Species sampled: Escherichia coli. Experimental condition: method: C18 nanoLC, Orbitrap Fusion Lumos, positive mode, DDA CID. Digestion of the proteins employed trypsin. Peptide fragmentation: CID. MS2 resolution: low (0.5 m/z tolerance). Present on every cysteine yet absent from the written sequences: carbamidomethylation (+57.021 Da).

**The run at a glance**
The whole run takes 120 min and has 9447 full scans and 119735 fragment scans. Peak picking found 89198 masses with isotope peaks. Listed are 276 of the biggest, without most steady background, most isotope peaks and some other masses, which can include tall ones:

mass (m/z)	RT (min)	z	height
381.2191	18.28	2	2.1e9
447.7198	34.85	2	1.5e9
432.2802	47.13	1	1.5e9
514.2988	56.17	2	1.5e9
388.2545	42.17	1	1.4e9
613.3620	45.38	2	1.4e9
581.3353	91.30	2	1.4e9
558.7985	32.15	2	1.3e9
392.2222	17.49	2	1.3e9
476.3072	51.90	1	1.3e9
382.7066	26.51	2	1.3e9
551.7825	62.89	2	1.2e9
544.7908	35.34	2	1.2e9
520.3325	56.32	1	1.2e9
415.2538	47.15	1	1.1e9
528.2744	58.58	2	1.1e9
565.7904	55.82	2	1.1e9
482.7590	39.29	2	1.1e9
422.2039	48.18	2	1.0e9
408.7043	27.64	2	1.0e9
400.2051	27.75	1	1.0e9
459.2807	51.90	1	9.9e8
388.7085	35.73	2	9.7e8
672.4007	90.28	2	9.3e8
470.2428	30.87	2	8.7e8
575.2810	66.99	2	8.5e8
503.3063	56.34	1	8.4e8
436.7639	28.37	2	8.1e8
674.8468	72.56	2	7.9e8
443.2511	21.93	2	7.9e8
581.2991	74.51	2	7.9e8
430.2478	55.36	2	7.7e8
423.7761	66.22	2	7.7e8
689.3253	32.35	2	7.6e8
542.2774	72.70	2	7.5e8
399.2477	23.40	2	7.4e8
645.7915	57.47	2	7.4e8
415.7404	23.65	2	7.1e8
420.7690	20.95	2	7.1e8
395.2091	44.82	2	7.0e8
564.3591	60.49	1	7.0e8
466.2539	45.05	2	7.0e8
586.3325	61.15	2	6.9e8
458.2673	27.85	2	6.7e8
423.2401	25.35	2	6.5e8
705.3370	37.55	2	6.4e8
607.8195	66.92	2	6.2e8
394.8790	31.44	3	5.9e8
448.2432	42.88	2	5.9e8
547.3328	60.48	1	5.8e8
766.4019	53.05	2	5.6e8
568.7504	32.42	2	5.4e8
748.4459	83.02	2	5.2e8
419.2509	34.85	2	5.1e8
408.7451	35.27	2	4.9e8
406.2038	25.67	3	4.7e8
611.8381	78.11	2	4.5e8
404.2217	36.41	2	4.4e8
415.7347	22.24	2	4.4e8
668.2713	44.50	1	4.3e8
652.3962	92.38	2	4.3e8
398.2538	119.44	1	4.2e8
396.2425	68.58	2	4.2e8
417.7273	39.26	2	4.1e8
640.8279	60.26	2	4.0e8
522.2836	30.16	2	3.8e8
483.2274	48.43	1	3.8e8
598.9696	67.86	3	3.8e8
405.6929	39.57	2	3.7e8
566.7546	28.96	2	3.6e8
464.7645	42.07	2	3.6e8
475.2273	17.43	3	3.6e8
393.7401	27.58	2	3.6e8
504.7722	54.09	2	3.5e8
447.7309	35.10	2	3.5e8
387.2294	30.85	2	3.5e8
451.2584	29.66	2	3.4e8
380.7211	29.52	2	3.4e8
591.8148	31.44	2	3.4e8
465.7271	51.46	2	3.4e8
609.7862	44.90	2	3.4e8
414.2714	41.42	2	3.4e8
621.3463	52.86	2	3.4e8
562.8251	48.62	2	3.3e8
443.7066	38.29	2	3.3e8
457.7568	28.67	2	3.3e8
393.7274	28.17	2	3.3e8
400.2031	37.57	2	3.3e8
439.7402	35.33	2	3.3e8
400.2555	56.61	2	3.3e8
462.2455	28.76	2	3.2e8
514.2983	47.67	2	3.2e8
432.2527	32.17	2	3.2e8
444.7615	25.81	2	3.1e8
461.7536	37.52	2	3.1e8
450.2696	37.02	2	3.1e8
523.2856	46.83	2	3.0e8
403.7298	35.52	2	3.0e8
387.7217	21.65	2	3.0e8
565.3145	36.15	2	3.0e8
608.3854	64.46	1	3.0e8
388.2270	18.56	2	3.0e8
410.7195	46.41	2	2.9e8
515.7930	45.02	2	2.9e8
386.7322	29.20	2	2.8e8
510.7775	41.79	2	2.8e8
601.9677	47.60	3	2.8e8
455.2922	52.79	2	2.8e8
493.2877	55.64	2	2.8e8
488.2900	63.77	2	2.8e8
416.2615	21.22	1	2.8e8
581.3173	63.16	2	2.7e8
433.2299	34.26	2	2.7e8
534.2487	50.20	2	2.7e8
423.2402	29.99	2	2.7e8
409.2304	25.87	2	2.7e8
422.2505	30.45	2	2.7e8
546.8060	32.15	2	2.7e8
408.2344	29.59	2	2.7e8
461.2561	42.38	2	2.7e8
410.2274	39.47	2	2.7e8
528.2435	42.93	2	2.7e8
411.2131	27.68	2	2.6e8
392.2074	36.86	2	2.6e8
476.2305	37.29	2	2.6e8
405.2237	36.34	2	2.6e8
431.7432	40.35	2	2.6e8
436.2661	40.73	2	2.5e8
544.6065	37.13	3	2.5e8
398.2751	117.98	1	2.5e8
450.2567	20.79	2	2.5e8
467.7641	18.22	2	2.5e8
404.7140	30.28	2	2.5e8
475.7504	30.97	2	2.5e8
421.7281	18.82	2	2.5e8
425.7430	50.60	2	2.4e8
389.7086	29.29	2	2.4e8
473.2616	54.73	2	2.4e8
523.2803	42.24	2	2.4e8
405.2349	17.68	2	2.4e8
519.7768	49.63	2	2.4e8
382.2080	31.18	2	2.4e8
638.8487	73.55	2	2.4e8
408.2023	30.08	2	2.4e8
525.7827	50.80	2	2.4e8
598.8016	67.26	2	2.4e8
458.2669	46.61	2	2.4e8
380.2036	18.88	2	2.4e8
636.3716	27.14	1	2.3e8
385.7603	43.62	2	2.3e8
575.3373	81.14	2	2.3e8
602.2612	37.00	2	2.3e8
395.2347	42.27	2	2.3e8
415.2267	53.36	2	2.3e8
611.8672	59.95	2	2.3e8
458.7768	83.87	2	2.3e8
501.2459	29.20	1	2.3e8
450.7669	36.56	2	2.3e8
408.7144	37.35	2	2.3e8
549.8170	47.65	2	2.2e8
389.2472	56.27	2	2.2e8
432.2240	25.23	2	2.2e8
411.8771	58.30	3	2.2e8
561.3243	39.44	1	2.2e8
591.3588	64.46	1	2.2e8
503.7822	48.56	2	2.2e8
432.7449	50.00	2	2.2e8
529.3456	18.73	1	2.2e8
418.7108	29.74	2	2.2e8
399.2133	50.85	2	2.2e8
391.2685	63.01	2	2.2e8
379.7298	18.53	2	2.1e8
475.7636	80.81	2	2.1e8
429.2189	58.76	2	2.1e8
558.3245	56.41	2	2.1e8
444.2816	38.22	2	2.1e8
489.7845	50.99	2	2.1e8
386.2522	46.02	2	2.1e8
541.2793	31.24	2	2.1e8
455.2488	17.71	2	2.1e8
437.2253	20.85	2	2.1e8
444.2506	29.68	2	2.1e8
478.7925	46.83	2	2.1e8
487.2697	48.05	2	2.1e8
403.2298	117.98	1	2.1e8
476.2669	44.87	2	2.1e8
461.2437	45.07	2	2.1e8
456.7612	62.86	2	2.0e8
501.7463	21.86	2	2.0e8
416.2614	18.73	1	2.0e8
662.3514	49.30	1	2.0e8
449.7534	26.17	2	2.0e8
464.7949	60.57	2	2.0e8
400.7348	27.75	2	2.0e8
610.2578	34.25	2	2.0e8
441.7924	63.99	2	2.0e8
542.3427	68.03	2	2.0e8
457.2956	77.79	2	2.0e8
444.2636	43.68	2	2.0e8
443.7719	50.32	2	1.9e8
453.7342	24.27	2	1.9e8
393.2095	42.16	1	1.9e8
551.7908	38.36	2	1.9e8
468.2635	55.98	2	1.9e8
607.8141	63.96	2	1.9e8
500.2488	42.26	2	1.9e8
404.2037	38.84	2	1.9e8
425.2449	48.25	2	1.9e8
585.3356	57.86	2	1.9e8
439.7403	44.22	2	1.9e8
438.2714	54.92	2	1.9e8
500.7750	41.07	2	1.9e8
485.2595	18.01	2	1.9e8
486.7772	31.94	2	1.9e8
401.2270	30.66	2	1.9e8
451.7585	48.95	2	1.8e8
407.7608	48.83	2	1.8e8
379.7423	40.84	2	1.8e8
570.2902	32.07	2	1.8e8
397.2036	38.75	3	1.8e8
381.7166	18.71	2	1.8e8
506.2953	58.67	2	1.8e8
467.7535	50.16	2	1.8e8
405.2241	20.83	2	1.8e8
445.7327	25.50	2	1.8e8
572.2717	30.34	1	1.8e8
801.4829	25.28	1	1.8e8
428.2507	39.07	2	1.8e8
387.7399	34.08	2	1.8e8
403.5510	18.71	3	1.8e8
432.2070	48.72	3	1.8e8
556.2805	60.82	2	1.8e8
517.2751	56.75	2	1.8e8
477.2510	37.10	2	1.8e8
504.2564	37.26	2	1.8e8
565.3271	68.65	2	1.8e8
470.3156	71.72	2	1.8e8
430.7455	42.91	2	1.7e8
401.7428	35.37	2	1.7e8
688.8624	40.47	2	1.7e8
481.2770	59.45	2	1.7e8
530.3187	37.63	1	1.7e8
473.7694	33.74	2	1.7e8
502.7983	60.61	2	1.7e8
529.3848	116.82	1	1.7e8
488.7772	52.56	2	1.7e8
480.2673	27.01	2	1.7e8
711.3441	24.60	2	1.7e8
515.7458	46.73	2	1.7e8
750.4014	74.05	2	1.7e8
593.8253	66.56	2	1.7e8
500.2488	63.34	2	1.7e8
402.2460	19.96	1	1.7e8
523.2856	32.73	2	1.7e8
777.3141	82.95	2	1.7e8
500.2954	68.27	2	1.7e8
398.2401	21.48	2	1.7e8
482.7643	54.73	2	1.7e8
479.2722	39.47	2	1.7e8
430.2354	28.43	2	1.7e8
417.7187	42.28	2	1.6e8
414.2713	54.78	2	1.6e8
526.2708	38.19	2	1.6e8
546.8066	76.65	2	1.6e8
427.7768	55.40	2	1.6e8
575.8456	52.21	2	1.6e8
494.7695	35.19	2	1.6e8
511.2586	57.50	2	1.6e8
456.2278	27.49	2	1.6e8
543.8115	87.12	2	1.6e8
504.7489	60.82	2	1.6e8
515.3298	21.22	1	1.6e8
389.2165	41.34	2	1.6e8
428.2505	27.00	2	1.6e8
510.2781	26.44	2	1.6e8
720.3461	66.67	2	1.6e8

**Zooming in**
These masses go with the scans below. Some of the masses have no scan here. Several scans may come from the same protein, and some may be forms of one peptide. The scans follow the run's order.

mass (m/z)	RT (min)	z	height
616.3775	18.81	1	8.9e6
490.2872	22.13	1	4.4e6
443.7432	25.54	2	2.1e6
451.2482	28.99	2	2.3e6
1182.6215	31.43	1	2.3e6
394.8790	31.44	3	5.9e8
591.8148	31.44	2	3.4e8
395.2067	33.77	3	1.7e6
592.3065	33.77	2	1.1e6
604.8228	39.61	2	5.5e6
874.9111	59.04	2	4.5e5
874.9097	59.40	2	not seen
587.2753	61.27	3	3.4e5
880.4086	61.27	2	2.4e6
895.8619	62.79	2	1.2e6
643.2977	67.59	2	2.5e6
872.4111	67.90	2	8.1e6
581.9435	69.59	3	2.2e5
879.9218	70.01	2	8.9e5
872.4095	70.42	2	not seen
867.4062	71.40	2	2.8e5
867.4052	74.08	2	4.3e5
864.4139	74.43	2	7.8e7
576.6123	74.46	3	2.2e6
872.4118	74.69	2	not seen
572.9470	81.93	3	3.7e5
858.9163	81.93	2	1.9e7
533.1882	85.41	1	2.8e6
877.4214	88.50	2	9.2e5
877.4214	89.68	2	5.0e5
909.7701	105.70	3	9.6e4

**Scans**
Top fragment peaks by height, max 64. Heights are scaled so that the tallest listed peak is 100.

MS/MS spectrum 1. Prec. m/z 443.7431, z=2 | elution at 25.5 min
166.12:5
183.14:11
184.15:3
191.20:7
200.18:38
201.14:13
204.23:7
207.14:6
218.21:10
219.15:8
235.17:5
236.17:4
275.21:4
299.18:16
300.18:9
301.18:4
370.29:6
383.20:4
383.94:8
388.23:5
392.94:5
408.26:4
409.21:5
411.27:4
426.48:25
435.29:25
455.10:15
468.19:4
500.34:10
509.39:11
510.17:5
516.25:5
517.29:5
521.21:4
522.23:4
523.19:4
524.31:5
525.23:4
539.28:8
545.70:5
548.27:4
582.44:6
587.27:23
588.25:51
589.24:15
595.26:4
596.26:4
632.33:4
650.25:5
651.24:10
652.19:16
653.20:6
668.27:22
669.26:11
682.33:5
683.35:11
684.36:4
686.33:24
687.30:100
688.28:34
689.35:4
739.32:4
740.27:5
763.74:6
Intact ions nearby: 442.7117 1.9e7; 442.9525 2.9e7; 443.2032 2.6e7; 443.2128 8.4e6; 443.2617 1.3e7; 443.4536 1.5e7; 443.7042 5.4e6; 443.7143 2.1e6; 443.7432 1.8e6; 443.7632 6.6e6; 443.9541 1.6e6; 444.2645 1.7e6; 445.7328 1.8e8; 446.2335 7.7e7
Fragment matches: 218.21 is y2 +AK | 468.19 is y4 +IH | 539.28 is y5 +A | 668.27 is y6 +E | 739.32 is y7 +A | 740.27 is b7 | 200.18 is y2-H2O | 522.23 is y5-NH3 | 650.25 is y6-H2O | 191.20 is a2 | 651.24 is b6-H2O or y6-NH3
Candidates:
- FAEAIHAK (confidence 0.90)

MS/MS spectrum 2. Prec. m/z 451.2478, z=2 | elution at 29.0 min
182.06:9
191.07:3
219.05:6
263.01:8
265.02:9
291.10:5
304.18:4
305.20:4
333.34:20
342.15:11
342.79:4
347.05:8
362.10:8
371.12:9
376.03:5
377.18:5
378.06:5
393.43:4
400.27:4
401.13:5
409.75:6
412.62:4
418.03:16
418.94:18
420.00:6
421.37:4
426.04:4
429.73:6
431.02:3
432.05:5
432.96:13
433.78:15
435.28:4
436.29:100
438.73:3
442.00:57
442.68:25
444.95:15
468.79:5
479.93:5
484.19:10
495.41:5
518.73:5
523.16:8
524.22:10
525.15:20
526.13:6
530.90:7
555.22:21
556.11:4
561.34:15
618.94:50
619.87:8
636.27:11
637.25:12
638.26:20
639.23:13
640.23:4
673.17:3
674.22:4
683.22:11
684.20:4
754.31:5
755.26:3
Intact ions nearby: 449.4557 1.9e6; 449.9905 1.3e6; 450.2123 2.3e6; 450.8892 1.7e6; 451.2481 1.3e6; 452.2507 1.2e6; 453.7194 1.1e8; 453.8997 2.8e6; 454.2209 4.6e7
Fragment matches: 371.12 is y3 +H[+15.9949]AK | 484.19 is y4 +I | 555.22 is y5 +A | 683.22 is y6 +Q | 342.15 is y6++ | 754.31 is y7 +A | 219.05 is b2 +FA | 347.05 is b3 +Q | 418.03 is b4 +A | 401.13 is b4-NH3 | 191.07 is a2 | 442.00 is parent-H2O++ | 556.11 is y5 isotope
Candidates:
- FAQAIH[+15.9949]AK (confidence 0.90)

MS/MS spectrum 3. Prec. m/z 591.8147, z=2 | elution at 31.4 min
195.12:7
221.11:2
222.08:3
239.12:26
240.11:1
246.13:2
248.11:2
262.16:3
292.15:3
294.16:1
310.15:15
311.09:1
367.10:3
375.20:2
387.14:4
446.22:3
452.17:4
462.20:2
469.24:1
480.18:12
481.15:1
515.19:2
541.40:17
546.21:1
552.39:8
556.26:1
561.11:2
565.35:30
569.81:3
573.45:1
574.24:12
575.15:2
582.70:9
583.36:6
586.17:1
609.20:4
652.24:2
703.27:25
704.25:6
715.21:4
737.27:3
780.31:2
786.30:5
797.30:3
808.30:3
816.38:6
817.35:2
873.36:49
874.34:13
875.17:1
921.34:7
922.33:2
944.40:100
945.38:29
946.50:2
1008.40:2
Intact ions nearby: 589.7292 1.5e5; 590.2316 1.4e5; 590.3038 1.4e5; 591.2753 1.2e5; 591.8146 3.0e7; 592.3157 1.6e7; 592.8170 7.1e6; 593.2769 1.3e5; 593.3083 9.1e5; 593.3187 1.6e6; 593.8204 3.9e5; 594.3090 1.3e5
Fragment matches: 262.16 is y2 +SR | 375.20 is y3 +I | 446.22 is y4 +A | 574.24 is y5 +Q | 703.27 is y6 +E | 816.38 is y7 +I | 873.36 is y8 +G | 944.40 is y9 +A | 541.40 is y10++ +H | 239.12 is b2 +TH | 310.15 is b3 +A | 367.10 is b4 +G | 480.18 is b5 +I | 609.20 is b6 +E | 737.27 is b7 +Q | 808.30 is b8 +A | 921.34 is b9 +I | 1008.40 is b10 +S | 292.15 is b3-H2O | 462.20 is b5-H2O | 582.70 is parent-H2O++ | 481.15 is b5 isotope | 575.15 is y5 isotope | 704.25 is y6 isotope | 817.35 is y7 isotope | 874.34 is y8 isotope | 922.33 is b9 isotope | 945.38 is y9 isotope
Candidates:
- THAGIEQAISR (confidence 0.99)

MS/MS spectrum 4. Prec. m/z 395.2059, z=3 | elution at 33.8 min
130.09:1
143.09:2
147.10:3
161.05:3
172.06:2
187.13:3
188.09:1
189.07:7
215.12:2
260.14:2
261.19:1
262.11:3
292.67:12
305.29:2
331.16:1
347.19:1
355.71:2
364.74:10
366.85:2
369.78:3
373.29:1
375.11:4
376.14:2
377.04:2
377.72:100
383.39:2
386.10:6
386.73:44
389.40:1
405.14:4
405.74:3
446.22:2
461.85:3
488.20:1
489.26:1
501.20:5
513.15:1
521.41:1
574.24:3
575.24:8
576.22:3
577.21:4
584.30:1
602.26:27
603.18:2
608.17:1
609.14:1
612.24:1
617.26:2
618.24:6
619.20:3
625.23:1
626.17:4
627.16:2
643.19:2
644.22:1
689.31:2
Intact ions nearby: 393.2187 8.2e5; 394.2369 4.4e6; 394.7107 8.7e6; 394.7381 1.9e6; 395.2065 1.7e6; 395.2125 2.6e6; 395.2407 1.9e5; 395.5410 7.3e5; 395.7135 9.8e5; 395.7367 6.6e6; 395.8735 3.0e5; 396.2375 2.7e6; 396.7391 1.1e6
Fragment matches: no assignments
Candidates: unknown

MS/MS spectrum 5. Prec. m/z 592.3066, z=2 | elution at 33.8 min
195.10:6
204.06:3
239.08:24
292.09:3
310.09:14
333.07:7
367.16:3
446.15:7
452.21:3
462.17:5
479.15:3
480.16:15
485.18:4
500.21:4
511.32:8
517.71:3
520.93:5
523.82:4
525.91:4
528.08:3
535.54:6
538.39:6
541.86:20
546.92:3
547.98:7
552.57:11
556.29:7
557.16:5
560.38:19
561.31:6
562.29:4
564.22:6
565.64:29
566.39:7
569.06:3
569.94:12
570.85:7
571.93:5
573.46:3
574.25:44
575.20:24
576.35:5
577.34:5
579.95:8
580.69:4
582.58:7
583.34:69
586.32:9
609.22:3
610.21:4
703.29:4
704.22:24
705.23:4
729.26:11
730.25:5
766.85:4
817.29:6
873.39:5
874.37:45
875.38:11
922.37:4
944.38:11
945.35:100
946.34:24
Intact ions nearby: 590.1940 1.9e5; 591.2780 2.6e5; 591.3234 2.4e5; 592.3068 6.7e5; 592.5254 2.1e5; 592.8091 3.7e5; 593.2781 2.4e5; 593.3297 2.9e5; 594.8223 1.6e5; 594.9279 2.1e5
Compared with scan 3, the neutral mass is about 0.98 Da heavier. Shared peaks include that scan's b2, b3, b4, b5, b6, y4 and y10++.
Fragment matches: 446.15 is y4 | 575.20 is y5 +Q[+0.9840] | 704.22 is y6 +E | 817.29 is y7 +I | 874.37 is y8 +G | 945.35 is y9 +A | 541.86 is y10++ +H | 239.08 is b2 +TH | 310.09 is b3 +A | 367.16 is b4 +G | 480.16 is b5 +I | 609.22 is b6 +E | 922.37 is b9 +Q[+0.9840]AI | 292.09 is b3-H2O | 462.17 is b5-H2O | 452.21 is a5 | 583.34 is parent-H2O++ | 576.35 is y5 isotope | 705.23 is y6 isotope | 875.38 is y8 isotope | 946.34 is y9 isotope
Candidates:
- THAGIEQ[+0.9840]AISR (confidence 0.90)

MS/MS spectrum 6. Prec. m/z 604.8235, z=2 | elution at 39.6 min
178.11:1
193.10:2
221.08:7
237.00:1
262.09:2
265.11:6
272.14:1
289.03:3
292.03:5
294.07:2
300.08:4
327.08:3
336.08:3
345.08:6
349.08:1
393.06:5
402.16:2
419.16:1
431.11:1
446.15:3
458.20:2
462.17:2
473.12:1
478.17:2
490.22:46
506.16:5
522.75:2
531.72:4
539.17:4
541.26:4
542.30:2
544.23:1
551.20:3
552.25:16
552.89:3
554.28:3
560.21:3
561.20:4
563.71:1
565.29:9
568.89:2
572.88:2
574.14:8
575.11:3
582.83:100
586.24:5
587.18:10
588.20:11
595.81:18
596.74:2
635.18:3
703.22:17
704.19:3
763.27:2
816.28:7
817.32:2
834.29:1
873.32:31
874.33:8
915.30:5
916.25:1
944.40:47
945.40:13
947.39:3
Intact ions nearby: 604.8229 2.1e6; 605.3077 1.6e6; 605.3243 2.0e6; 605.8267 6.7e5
Compared with scan 3, this peptide measures about 26.02 Da heavier. Shared peaks include scan 3's y2, y4, y5, y6, y8, y9 and y10++. Moved by the same mass: that scan's b2 to 265.11, b3 to 336.08, b4 to 393.06, b5 to 506.16, b6 to 635.18.
Fragment matches: 262.09 is y2 +SR | 446.15 is y4 +AI | 574.14 is y5 +Q | 703.22 is y6 +E | 873.32 is y8 +GI | 944.40 is y9 +A | 541.26 is y10++ +H | 265.11 is b2 +[+26.0157]-TH | 336.08 is b3 +A | 393.06 is b4 +G | 506.16 is b5 +I | 635.18 is b6 +E | 763.27 is b7 +Q | 834.29 is b8 +A | 947.39 is b9 +I | 478.17 is a5 | 595.81 is parent-H2O++ | 575.11 is y5 isotope | 704.19 is y6 isotope | 874.33 is y8 isotope | 945.40 is y9 isotope
Candidates:
- [+26.0157]-THAGIEQAISR (confidence 0.80)

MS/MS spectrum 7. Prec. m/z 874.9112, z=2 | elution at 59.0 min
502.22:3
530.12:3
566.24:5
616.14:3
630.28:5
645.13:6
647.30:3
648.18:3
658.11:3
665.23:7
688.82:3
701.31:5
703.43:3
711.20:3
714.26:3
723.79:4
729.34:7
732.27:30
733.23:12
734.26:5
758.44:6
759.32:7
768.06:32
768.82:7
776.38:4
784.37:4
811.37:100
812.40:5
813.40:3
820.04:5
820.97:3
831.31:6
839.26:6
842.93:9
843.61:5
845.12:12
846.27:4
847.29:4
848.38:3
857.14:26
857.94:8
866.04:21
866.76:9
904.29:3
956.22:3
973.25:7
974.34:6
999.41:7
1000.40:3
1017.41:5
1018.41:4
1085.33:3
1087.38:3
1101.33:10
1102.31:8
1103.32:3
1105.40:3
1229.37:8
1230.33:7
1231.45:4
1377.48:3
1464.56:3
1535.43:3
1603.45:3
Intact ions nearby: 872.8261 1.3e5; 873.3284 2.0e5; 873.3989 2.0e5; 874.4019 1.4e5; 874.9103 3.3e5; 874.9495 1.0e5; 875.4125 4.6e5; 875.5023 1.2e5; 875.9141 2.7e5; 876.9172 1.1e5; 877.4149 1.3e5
Fragment matches: 530.12 is y4 | 645.13 is y5 +D | 845.12 is y7 +LS | 973.25 is y8 +Q | 1101.33 is y9 +Q | 1229.37 is y10 +Q | 768.06 is y13++ +ASF | 648.18 is b6 | 776.38 is b7 +Q | 904.29 is b8 +Q | 1017.41 is b9 +L | 956.22 is y8-NH3 | 502.22 is b5-H2O | 630.28 is b6-H2O | 999.41 is b9-H2O | 1087.38 is b10-NH3 | 732.27 is y6 or y12++ | 866.04 is parent-H2O++ | 866.76 is parent-NH3++ | 846.27 is y7 isotope | 1018.41 is b9 isotope | 1102.31 is y9 isotope | 1230.33 is y10 isotope
Candidates:
- TIASFQQQLSDM[+31.9898]GYK (confidence 0.85)

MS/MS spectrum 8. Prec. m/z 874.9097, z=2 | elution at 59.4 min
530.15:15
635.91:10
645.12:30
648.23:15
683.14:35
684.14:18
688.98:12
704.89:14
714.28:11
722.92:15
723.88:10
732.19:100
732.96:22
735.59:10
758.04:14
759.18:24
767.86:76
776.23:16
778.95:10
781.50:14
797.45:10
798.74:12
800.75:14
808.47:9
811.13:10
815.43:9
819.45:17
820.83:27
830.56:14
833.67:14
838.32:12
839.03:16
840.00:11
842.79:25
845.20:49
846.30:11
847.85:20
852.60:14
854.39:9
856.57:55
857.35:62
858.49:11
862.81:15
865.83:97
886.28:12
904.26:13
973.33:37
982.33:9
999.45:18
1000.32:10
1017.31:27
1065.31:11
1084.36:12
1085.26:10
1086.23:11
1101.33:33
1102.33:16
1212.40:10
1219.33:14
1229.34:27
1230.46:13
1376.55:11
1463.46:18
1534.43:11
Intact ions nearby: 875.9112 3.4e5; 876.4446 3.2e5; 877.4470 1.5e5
Same precursor as scan 7 and at about the same time. Shared peaks include scan 7's b9, y4, y5, y7, y8, y9, y10 and y13++.
Fragment matches: 530.15 is y4 | 645.12 is y5 +D | 732.19 is y6 +S | 845.20 is y7 +L | 973.33 is y8 +Q | 1101.33 is y9 +Q | 1229.34 is y10 +Q | 1376.55 is y11 +F | 1463.46 is y12 +S | 1534.43 is y13 +A | 767.86 is y13++ | 648.23 is b6 | 776.23 is b7 +Q | 904.26 is b8 +Q | 1017.31 is b9 +L | 1219.33 is b11 +SD | 1084.36 is y9-NH3 | 1212.40 is y10-NH3 | 759.18 is b7-NH3 | 886.28 is b8-H2O | 999.45 is b9-H2O | 865.83 is parent-H2O++ | 846.30 is y7 isotope | 1085.26 is y9-NH3 isotope | 1102.33 is y9 isotope | 1230.46 is y10 isotope
Candidates:
- TIASFQQQLSDM[+31.9898]GYK (confidence 0.85)

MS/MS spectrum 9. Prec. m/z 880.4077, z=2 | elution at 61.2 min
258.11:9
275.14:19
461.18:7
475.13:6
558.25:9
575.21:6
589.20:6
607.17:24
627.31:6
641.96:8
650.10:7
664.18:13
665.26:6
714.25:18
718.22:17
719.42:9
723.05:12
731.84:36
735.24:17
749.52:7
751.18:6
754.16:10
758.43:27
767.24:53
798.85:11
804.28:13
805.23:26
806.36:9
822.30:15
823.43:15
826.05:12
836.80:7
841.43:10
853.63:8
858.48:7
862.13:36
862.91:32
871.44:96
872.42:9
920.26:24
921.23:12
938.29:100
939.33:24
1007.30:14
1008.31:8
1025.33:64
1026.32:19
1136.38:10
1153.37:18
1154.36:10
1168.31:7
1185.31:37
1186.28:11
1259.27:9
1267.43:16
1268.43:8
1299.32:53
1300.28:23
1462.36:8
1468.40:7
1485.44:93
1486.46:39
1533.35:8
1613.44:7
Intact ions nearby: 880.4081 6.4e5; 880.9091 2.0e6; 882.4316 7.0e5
Fragment matches: 275.14 is y2 +QK | 607.17 is y4 +NW[+31.9898] | 754.16 is y5 +F | 841.43 is y6 +S | 938.29 is y7 +P | 1025.33 is y8 +S | 1185.31 is y9 +C | 1299.32 is y10 +N | 650.10 is y10++ | 1462.36 is y11 +Y | 731.84 is y11++ | 767.24 is y12++ +A | 461.18 is b4 | 575.21 is b5 +N | 735.24 is b6 +C | 822.30 is b7 +S | 1153.37 is b10 +PSF | 1267.43 is b11 +N | 1485.44 is b12 +W[+31.9898] | 1613.44 is b13 +Q | 475.13 is y3-H2O | 589.20 is y4-H2O | 920.26 is y7-H2O | 1007.30 is y8-H2O | 1168.31 is y9-NH3 | 758.43 is y12-H2O++ | 558.25 is b5-NH3 | 718.22 is b6-NH3 | 804.28 is b7-H2O | 805.23 is b7-NH3 | 1136.38 is b10-NH3 | 1468.40 is b12-NH3 | 871.44 is parent-H2O++ | 806.36 is b7-NH3 isotope | 939.33 is y7 isotope | 1026.32 is y8 isotope | 1154.36 is b10 isotope | 1186.28 is y9 isotope | 1268.43 is b11 isotope | 1300.28 is y10 isotope | 1486.46 is b12 isotope
Candidates:
- LLAYNCSPSFNW[+31.9898]QK (confidence 0.90)

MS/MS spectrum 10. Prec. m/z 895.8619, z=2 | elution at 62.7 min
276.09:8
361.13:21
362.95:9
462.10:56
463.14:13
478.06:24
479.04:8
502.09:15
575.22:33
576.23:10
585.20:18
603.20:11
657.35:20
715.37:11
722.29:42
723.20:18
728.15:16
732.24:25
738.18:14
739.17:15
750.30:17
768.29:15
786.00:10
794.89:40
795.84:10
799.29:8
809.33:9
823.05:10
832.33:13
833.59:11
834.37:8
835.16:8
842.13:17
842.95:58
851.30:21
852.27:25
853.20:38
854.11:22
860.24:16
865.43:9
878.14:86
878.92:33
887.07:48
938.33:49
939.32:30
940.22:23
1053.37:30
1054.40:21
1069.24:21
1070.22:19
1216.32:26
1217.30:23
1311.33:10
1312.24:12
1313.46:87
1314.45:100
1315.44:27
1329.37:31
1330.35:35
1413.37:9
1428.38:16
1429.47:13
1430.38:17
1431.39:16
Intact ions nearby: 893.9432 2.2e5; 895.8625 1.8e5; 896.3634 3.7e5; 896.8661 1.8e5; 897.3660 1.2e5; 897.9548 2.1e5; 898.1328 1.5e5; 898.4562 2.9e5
Fragment matches: 361.13 is y3 +GER | 462.10 is y4 +T | 575.22 is y5 +I | 722.29 is y6 +F | 851.30 is y7 +E | 938.33 is y8 +S | 1053.37 is y9 +D | 1313.46 is y11 +PY | 657.35 is y11++ | 794.89 is y13++ +CD | 852.27 is y14++ +D | 362.95 is b3 +SDC | 478.06 is b4 +D | 738.18 is b6 +PY | 853.20 is b7 +D | 1069.24 is b9 +SE | 1216.32 is b10 +F | 1329.37 is b11 +I | 1430.38 is b12 +T | 835.16 is b7-H2O | 1311.33 is b11-H2O | 887.07 is parent-H2O++ | 463.14 is y4 isotope | 479.04 is b4 isotope | 576.23 is y5 isotope | 723.20 is y6 isotope | 854.11 is b7 isotope | 939.32 is y8 isotope | 1054.40 is y9 isotope | 1217.30 is b10 isotope | 1431.39 is b12 isotope
Candidates:
- SDCDPYDSEFITGER (confidence 0.99)

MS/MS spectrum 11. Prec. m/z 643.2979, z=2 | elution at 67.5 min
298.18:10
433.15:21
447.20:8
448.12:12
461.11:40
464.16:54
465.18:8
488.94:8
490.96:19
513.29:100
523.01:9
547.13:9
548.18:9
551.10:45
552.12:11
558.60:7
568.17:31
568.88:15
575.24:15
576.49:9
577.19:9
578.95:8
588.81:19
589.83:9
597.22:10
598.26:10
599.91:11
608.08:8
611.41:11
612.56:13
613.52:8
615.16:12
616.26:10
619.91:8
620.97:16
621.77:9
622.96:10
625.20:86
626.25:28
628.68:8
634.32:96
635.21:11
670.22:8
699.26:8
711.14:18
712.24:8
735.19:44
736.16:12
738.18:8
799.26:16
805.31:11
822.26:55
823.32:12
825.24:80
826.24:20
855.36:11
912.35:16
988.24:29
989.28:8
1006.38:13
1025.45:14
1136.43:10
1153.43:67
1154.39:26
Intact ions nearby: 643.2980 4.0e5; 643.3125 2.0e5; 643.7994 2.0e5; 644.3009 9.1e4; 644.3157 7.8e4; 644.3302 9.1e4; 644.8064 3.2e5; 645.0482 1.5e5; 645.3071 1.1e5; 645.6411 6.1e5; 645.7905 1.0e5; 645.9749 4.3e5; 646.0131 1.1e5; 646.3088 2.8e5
Against scan 9, this peptide measures about 474.22 Da lighter. Shared peaks include scan 9's b4, b5, b6, b7 and b10. Moved by the same mass: scan 9's y7 to 464.16 (y4 here), y8 to 551.10 (y5 here), y9 to 711.14 (y6 here), y10 to 825.24 (y7 here), y11 to 988.24 (y8 here).
Fragment matches: 464.16 is y4 | 551.10 is y5 +S | 711.14 is y6 +C | 825.24 is y7 +N | 988.24 is y8 +Y | 298.18 is b3 +LLA | 461.11 is b4 +Y | 575.24 is b5 +N | 735.19 is b6 +C | 822.26 is b7 +S | 1006.38 is b9 +PS | 1153.43 is b10 +F | 447.20 is y4-NH3 | 805.31 is b7-NH3 | 1136.43 is b10-NH3 | 433.15 is a4 | 634.32 is parent-H2O++ | 465.18 is y4 isotope | 552.12 is y5 isotope | 712.24 is y6 isotope | 736.16 is b6 isotope | 823.32 is b7 isotope | 826.24 is y7 isotope
Candidates:
- LLAYNCSPSFN (confidence 0.99)

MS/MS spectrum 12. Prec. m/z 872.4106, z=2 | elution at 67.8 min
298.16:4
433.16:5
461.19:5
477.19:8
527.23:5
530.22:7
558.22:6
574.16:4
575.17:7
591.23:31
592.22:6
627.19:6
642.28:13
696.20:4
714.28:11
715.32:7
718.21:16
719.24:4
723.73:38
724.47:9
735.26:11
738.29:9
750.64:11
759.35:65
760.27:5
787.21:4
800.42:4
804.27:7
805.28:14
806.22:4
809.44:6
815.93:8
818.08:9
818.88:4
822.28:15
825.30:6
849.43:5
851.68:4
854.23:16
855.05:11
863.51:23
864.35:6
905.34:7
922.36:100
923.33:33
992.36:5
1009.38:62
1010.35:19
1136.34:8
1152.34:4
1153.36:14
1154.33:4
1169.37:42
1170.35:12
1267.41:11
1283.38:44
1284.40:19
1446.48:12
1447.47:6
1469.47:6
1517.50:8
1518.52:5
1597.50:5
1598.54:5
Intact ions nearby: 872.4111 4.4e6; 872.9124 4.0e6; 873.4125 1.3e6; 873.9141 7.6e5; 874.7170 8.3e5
Relative to scan 9, the neutral mass is about 15.99 Da lighter. The peaks in common include that scan's b4, b5, b6, b7, b10 and b11. Moved by the same mass: that scan's b12 to 1469.47, b13 to 1597.50, y4 to 591.23, y5 to 738.29, y6 to 825.30.
Fragment matches: 477.19 is y3 +W[+15.9949]QK | 591.23 is y4 +N | 738.29 is y5 +F | 825.30 is y6 +S | 922.36 is y7 +P | 1009.38 is y8 +S | 1169.37 is y9 +C | 1283.38 is y10 +N | 642.28 is y10++ | 1446.48 is y11 +Y | 723.73 is y11++ | 1517.50 is y12 +A | 759.35 is y12++ | 815.93 is y13++ +L | 298.16 is b3 +LLA | 461.19 is b4 +Y | 575.17 is b5 +N | 735.26 is b6 +C | 822.28 is b7 +S | 1153.36 is b10 +PSF | 1267.41 is b11 +N | 1469.47 is b12 +W[+15.9949] | 1597.50 is b13 +Q | 574.16 is y4-NH3 | 905.34 is y7-NH3 | 992.36 is y8-NH3 | 1152.34 is y9-NH3 | 558.22 is b5-NH3 | 718.21 is b6-NH3 | 804.27 is b7-H2O | 805.28 is b7-NH3 | 1136.34 is b10-NH3 | 433.16 is a4 | 863.51 is parent-H2O++ | 592.22 is y4 isotope | 719.24 is b6-NH3 isotope | 806.22 is b7-NH3 isotope | 923.33 is y7 isotope | 1010.35 is y8 isotope | 1154.33 is b10 isotope | 1170.35 is y9 isotope | 1284.40 is y10 isotope | 1447.47 is y11 isotope | 1518.52 is y12 isotope | 1598.54 is b13 isotope
Candidates:
- LLAYNCSPSFNW[+15.9949]QK (confidence 0.90)

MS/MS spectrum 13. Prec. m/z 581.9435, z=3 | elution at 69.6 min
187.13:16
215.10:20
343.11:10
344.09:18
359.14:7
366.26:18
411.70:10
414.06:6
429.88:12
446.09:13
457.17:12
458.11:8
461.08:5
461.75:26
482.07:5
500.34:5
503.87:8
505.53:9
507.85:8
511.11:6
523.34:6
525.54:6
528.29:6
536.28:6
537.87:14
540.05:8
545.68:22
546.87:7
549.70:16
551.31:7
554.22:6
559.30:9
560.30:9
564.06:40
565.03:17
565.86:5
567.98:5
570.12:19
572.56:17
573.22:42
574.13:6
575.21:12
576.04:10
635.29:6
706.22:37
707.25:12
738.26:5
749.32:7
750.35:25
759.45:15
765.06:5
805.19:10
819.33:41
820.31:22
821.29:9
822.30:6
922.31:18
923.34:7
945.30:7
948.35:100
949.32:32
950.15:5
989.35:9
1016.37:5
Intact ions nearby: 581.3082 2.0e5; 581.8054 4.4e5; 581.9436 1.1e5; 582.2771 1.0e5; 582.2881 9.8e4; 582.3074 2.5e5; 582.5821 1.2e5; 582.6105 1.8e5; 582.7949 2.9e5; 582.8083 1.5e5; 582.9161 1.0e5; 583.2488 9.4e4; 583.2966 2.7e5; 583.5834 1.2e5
Fragment matches: 738.26 is y5 | 922.31 is y7 +PS | 461.75 is y7++ | 505.53 is y8++ +S | 759.45 is y12++ | 461.08 is b4 | 575.21 is b5 +N | 411.70 is b7++ +CS | 503.87 is b9++ +PS | 573.22 is y4-H2O | 750.35 is y12-H2O++ | 923.34 is y7 isotope
Candidates:
- LLAYNCSPSFNW[+15.9949]QK (confidence 0.35)

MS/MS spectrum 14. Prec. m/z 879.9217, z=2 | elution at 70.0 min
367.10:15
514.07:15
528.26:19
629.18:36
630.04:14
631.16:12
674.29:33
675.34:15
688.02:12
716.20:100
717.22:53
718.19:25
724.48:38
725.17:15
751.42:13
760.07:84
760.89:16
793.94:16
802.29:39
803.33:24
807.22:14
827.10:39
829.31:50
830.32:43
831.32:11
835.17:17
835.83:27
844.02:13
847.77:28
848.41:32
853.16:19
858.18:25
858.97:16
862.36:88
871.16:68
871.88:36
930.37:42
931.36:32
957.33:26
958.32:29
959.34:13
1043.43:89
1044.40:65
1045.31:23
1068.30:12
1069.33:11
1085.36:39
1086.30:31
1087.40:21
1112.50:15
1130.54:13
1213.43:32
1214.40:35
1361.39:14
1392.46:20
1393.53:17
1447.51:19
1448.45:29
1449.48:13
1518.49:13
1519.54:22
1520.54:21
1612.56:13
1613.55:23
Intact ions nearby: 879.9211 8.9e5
Fragment matches: 367.10 is y3 +GYK | 514.07 is y4 +M[+15.9949] | 629.18 is y5 +D | 716.20 is y6 +S | 829.31 is y7 +L | 957.33 is y8 +Q | 1085.36 is y9 +Q | 1213.43 is y10 +Q | 1447.51 is y12 +SF | 724.48 is y12++ | 1518.49 is y13 +A | 760.07 is y13++ | 674.29 is b6 | 802.29 is b7 +Q | 930.37 is b8 +Q | 1043.43 is b9 +L | 1130.54 is b10 +S | 1392.46 is b12 +DM[+15.9949] | 1612.56 is b14 +GY | 528.26 is b5-H2O | 1112.50 is b10-H2O | 871.16 is parent-H2O++ | 630.04 is y5 isotope | 675.34 is b6 isotope | 717.22 is y6 isotope | 803.33 is b7 isotope | 931.36 is b8 isotope | 1044.40 is b9 isotope | 1086.30 is y9 isotope | 1393.53 is b12 isotope
Candidates:
- [+26.0157]-TIASFQQQLSDM[+15.9949]GYK (confidence 0.90)

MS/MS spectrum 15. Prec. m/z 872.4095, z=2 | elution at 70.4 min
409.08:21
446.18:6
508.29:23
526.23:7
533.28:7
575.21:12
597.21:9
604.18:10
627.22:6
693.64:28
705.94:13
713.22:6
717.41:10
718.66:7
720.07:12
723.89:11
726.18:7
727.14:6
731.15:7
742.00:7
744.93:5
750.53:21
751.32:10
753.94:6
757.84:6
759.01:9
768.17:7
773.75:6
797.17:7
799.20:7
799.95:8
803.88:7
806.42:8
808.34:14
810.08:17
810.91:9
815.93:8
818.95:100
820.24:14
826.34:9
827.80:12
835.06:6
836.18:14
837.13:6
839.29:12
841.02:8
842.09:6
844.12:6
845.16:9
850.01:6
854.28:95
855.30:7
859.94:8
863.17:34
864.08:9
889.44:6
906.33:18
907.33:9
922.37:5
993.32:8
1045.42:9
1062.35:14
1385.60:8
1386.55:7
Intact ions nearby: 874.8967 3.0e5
Fragment matches: no assignments
Candidates: not identified

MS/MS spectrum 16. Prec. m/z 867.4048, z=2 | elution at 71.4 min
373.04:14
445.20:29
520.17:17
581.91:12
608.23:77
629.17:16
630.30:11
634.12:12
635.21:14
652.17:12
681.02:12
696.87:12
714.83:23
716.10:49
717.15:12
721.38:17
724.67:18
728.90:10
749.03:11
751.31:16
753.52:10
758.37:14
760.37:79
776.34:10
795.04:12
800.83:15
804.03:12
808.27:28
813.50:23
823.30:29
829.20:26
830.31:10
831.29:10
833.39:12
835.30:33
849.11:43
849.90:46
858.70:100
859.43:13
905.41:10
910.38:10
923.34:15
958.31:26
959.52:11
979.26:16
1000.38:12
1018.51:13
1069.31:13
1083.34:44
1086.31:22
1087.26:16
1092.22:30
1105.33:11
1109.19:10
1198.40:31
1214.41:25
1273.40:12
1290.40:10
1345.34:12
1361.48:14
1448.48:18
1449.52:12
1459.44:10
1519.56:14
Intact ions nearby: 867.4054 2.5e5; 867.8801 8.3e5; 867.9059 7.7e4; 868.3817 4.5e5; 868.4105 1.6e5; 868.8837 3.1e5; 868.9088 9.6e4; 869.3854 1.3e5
Relative to scan 14, the neutral mass is about 25.03 Da lighter. Recurring here: scan 14's y5, y6, y7, y12++ and y13++. Moved by the same mass: scan 14's b8 to 905.41, b9 to 1018.51, b10 to 1105.33.
Fragment matches: 629.17 is y5 | 716.10 is y6 +S | 829.20 is y7 +L | 958.31 is y8 +Q[+0.9840] | 1086.31 is y9 +Q | 1214.41 is y10 +Q | 608.23 is y10++ | 1361.48 is y11 +F | 1448.48 is y12 +S | 724.67 is y12++ | 1519.56 is y13 +A | 760.37 is y13++ | 373.04 is b4 | 520.17 is b5 +F | 776.34 is b7 +QQ | 905.41 is b8 +Q[+0.9840] | 1018.51 is b9 +L | 1105.33 is b10 +S | 1069.31 is y9-NH3 | 1000.38 is b9-H2O | 858.70 is parent-H2O++ | 717.15 is y6 isotope | 830.31 is y7 isotope | 1087.26 is y9 isotope | 1449.52 is y12 isotope
Candidates:
- TIASFQQQ[+0.9840]LSDM[+15.9949]GYK (confidence 0.99)

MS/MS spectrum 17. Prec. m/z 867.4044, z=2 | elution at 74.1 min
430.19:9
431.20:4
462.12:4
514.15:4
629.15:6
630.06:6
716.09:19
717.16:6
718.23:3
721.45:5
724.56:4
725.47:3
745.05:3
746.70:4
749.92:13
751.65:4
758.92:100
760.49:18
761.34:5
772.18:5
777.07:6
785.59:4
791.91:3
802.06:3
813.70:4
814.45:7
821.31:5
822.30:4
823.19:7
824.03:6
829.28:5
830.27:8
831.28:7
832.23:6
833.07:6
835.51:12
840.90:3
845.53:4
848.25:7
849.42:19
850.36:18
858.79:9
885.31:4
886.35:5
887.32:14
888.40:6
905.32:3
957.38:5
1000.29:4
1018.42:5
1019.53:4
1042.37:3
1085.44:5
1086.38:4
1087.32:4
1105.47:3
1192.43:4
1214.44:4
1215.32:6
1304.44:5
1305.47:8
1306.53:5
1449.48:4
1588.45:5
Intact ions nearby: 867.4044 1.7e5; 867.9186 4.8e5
The same precursor as scan 16, but 3 min later. A modification may sit on another residue here, which would move the fragments between the two sites. Recurring here: scan 16's b8, b9, b10, y5, y6, y7, y10 and y13++.
Fragment matches: 514.15 is y4 | 629.15 is y5 +D | 716.09 is y6 +S | 829.28 is y7 +L | 957.38 is y8 +Q | 1214.44 is y10 +QQ[+0.9840] | 760.49 is y13++ +ASF | 905.32 is b8 | 1018.42 is b9 +L | 1105.47 is b10 +S | 630.06 is b6-H2O | 758.92 is b7-H2O | 887.32 is b8-H2O | 1000.29 is b9-H2O | 1192.43 is a11 | 717.16 is y6 isotope | 1019.53 is b9 isotope
Candidates:
- TIASFQQ[+0.9840]QLSDM[+15.9949]GYK (confidence 0.60)
- TIASFQ[+0.9840]QQLSDM[+15.9949]GYK (confidence 0.35)
Same sequence; the site is what is uncertain.

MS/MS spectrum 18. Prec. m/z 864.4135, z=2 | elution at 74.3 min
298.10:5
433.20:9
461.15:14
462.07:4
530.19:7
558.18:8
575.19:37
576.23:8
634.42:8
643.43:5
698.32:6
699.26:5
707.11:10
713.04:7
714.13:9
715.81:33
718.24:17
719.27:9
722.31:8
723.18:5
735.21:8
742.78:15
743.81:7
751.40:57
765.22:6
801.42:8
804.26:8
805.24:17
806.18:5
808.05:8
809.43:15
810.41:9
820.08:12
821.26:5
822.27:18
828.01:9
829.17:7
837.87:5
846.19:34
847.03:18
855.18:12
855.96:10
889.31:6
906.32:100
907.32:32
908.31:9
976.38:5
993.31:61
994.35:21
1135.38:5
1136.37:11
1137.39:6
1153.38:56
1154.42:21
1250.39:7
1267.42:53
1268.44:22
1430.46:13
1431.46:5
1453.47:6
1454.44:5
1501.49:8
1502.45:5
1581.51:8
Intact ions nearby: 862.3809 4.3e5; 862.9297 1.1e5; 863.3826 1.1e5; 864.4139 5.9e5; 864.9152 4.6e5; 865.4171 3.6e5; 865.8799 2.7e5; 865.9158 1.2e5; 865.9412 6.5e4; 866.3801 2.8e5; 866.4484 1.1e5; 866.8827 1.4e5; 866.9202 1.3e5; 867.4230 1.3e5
Relative to scan 12, this peptide measures about 15.99 Da lighter. The peaks in common include scan 12's b3, b6 and b7. Moved by the same mass: scan 12's b12 to 1453.47, b13 to 1581.51, y5 to 722.31, y6 to 809.43, y7 to 906.32.
Fragment matches: 722.31 is y5 | 809.43 is y6 +S | 906.32 is y7 +P | 993.31 is y8 +S | 1153.38 is y9 +C | 1267.42 is y10 +N | 1430.46 is y11 +Y | 715.81 is y11++ | 1501.49 is y12 +A | 751.40 is y12++ | 808.05 is y13++ +L | 298.10 is b3 +LLA | 735.21 is b6 +YNC | 822.27 is b7 +S | 1453.47 is b12 | 1581.51 is b13 +Q | 889.31 is y7-NH3 | 976.38 is y8-NH3 | 718.24 is b6-NH3 | 804.26 is b7-H2O | 805.24 is b7-NH3 | 433.20 is a4 | 461.15 is y3 or b4 | 575.19 is y4 or b5 | 1136.37 is b10-NH3 or y9-NH3 | 855.18 is parent-H2O++ | 719.27 is b6-NH3 isotope | 723.18 is y5 isotope | 806.18 is b7-NH3 isotope | 810.41 is y6 isotope | 907.32 is y7 isotope | 994.35 is y8 isotope | 1154.42 is y9 isotope | 1268.44 is y10 isotope | 1431.46 is y11 isotope | 1454.44 is b12 isotope | 1502.45 is y12 isotope
Candidates:
- LLAYNCSPSFNWQK (confidence 0.99)

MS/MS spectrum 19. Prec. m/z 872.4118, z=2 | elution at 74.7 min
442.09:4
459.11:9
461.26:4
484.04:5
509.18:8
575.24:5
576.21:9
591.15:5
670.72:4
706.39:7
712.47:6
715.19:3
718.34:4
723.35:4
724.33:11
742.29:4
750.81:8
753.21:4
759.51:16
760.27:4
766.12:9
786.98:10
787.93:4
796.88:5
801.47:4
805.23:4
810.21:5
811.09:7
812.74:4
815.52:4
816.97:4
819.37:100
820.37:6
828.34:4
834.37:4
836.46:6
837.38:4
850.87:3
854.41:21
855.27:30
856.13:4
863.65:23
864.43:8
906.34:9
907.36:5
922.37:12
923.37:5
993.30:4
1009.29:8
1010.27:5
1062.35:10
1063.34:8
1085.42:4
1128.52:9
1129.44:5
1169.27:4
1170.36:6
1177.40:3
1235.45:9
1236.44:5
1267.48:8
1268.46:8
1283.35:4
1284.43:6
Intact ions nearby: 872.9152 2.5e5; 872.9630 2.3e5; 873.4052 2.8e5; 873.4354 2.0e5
Fragment matches: no assignments
Candidates: no peptide assigned

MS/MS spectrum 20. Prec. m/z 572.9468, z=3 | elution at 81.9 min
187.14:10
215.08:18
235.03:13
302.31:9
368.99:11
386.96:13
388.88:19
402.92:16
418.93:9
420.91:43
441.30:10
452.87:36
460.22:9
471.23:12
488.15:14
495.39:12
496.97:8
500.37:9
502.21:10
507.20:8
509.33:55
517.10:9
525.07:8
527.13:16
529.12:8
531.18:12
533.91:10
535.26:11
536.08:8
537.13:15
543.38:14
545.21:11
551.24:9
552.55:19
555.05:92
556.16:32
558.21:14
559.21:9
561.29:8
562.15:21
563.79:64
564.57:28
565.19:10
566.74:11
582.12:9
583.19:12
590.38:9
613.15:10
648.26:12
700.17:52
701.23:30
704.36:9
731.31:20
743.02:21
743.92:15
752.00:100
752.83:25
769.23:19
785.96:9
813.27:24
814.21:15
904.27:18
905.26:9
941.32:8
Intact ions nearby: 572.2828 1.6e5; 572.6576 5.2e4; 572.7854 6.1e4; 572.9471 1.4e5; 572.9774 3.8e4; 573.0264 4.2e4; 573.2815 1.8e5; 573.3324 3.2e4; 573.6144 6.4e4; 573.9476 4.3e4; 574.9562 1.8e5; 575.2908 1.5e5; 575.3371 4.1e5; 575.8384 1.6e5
Against scan 8, the neutral mass is about 31.99 Da lighter. Shared peaks include scan 8's b6 and b8. Moved by the same mass, divided by the ion's charge: scan 8's y5 to 613.15, y6 to 700.17, y7 to 813.27, y8 to 941.32, y13++ to 752.00.
Fragment matches: 613.15 is y5 | 700.17 is y6 +S | 813.27 is y7 +L | 941.32 is y8 +Q | 471.23 is y8++ | 535.26 is y9++ +Q | 752.00 is y13++ | 215.08 is b2 +TI | 648.26 is b6 | 388.88 is b7++ +Q | 904.27 is b8 +Q | 452.87 is b8++ | 509.33 is b9++ +L | 704.36 is b13++ | 785.96 is b14++ +Y | 502.21 is b5-H2O | 187.14 is a2 or b4++ | 701.23 is y6 isotope | 814.21 is y7 isotope | 905.26 is b8 isotope
Candidates:
- TIASFQQQLSDMGYK (confidence 0.90)

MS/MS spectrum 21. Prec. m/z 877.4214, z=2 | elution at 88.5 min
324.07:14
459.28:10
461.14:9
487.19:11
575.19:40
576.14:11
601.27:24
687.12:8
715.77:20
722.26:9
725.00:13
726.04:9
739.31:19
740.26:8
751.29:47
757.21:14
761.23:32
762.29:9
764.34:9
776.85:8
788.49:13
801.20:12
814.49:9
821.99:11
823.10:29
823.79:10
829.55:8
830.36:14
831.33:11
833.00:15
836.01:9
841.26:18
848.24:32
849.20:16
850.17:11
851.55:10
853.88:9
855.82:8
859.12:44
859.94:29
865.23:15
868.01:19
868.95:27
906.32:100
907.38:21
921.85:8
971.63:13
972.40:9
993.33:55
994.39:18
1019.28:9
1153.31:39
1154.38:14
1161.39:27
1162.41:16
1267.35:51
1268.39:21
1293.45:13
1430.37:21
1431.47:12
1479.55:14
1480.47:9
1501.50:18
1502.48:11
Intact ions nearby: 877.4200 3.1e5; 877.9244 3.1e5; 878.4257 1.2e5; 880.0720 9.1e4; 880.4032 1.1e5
Compared with scan 18, this peptide measures about 26.02 Da heavier. Recurring here: that scan's y7, y8, y9, y10, y11, y11++, y12 and y12++. Shifted by that mass: scan 18's b3 to 324.07, b6 to 761.23, b7 to 848.24, b12 to 1479.55.
Fragment matches: 461.14 is y3 +WQK | 575.19 is y4 +N | 722.26 is y5 +F | 906.32 is y7 +PS | 993.33 is y8 +S | 1153.31 is y9 +C | 1267.35 is y10 +N | 1430.37 is y11 +Y | 715.77 is y11++ | 1501.50 is y12 +A | 751.29 is y12++ | 324.07 is b3 +[+26.0157]-LLA | 487.19 is b4 +Y | 601.27 is b5 +N | 761.23 is b6 +C | 848.24 is b7 +S | 1293.45 is b11 | 1479.55 is b12 +W | 1161.39 is b10-H2O | 576.14 is y4 isotope | 762.29 is b6 isotope | 849.20 is b7 isotope | 907.38 is y7 isotope | 994.39 is y8 isotope | 1154.38 is y9 isotope | 1268.39 is y10 isotope | 1431.47 is y11 isotope | 1480.47 is b12 isotope | 1502.48 is y12 isotope
Candidates:
- [+26.0157]-LLAYNCSPSFNWQK (confidence 0.85)

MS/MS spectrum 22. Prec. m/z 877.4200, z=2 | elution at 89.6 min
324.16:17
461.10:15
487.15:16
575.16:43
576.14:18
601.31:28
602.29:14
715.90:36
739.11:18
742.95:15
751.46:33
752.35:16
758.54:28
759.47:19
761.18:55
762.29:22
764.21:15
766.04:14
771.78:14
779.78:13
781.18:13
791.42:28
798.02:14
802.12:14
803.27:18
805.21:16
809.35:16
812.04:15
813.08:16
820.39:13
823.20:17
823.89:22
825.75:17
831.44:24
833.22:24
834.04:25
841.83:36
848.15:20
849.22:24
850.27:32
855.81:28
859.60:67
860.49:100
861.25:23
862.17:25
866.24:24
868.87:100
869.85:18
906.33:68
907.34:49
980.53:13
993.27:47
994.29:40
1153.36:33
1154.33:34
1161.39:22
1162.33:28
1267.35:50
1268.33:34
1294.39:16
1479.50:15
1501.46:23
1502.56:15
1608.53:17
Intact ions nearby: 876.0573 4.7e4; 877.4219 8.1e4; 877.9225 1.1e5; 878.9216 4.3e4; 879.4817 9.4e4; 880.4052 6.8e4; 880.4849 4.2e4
The same precursor as scan 21. Shared peaks include that scan's y4, y7, y8, y9, y10, y11++, y12 and y12++.
Fragment matches: 461.10 is y3 +WQK | 575.16 is y4 +N | 809.35 is y6 +SF | 906.33 is y7 +P | 993.27 is y8 +S | 1153.36 is y9 +C | 1267.35 is y10 +N | 715.90 is y11++ +Y | 1501.46 is y12 +A | 751.46 is y12++ | 324.16 is b3 +[+26.0157]-LLA | 487.15 is b4 +Y | 601.31 is b5 +N | 761.18 is b6 +C | 848.15 is b7 +S | 1479.50 is b12 | 1161.39 is b10-H2O | 1162.33 is b10-NH3 | 576.14 is y4 isotope | 602.29 is b5 isotope | 762.29 is b6 isotope | 907.34 is y7 isotope | 1268.33 is y10 isotope | 1502.56 is y12 isotope
Candidates:
- [+26.0157]-LLAYNCSPSFNWQK (confidence 0.85)

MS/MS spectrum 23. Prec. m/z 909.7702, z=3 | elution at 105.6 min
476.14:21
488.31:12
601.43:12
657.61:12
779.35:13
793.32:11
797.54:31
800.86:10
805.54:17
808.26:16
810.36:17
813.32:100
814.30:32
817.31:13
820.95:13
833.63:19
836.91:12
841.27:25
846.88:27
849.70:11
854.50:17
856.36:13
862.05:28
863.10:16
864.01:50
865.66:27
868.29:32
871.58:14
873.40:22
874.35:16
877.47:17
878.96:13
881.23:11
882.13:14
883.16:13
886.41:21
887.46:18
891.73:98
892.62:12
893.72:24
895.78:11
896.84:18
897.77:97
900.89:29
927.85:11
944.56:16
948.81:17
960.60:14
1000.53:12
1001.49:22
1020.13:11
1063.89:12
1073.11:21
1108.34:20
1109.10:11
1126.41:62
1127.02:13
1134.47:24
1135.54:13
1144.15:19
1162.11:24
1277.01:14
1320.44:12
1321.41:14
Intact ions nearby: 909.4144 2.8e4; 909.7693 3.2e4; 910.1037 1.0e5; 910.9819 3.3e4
Fragment matches: 488.31 is y4 | 601.43 is y5 +L | 813.32 is y7 +PD | 1001.49 is y9 +ST | 797.54 is y13++ | 846.88 is y14++ +V | 1126.41 is y19++ | 1162.11 is y20++ +A | 476.14 is b5 | 1134.47 is b11 | 864.01 is b15++ | 1063.89 is b19++ | 1277.01 is b23++ | 814.30 is y7 isotope | 1135.54 is b11 isotope
Candidates:
- GLAYAPYADLVW[+15.9949]CETSTPDLELAR (confidence 0.30)

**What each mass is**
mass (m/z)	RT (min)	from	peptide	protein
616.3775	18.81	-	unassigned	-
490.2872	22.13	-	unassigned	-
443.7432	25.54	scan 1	FAEAIHAK	aceA (or a close relative)
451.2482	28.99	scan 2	FAQAIH[+15.9949]AK	aceA
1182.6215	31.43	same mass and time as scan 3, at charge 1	THAGIEQAISR	aceA
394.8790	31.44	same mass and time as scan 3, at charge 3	THAGIEQAISR	aceA
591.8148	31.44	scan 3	THAGIEQAISR	aceA
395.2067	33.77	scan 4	unassigned	-
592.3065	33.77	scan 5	THAGIEQ[+0.9840]AISR	aceA
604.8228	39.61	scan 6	[+26.0157]-THAGIEQAISR (uncertain)	aceA, if the peptide is right
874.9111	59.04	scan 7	TIASFQQQLSDM[+31.9898]GYK	aceA
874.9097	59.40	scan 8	TIASFQQQLSDM[+31.9898]GYK	aceA
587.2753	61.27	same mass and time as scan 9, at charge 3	LLAYNCSPSFNW[+31.9898]QK	aceA
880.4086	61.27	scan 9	LLAYNCSPSFNW[+31.9898]QK	aceA
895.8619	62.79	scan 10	SDCDPYDSEFITGER	aceA
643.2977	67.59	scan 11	LLAYNCSPSFN	aceA
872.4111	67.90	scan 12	LLAYNCSPSFNW[+15.9949]QK	aceA
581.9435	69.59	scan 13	LLAYNCSPSFNW[+15.9949]QK (only a guess)	aceA, if the peptide is right
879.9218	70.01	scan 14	[+26.0157]-TIASFQQQLSDM[+15.9949]GYK	aceA
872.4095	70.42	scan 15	unassigned	-
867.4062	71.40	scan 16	TIASFQQQ[+0.9840]LSDM[+15.9949]GYK	aceA
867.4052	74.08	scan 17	TIASFQQ[+0.9840]QLSDM[+15.9949]GYK (site uncertain)	aceA
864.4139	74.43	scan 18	LLAYNCSPSFNWQK	aceA
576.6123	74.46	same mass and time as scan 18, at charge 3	LLAYNCSPSFNWQK	aceA
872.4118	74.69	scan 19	unassigned	-
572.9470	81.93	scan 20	TIASFQQQLSDMGYK	aceA
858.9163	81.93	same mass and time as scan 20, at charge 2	TIASFQQQLSDMGYK	aceA
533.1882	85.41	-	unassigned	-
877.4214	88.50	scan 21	[+26.0157]-LLAYNCSPSFNWQK	aceA
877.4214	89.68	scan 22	[+26.0157]-LLAYNCSPSFNWQK	aceA
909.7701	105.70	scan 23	GLAYAPYADLVW[+15.9949]CETSTPDLELAR (only a guess)	aceA, if the peptide is right

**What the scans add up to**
- Scans 1, 2, 3, 5, 7, 8, 9, 10, 11, 12, 14, 16, 17, 18, 20, 21 and 22: 7 peptides of Isocitrate lyase (aceA, P0A9G6). These scans cover residues 243-257, 265-275, 301-308, 313-326 and 332-346 of its 434 residues. 1 of the peptides could also come from a close relative. Scans 6, 13 and 23 may belong here too.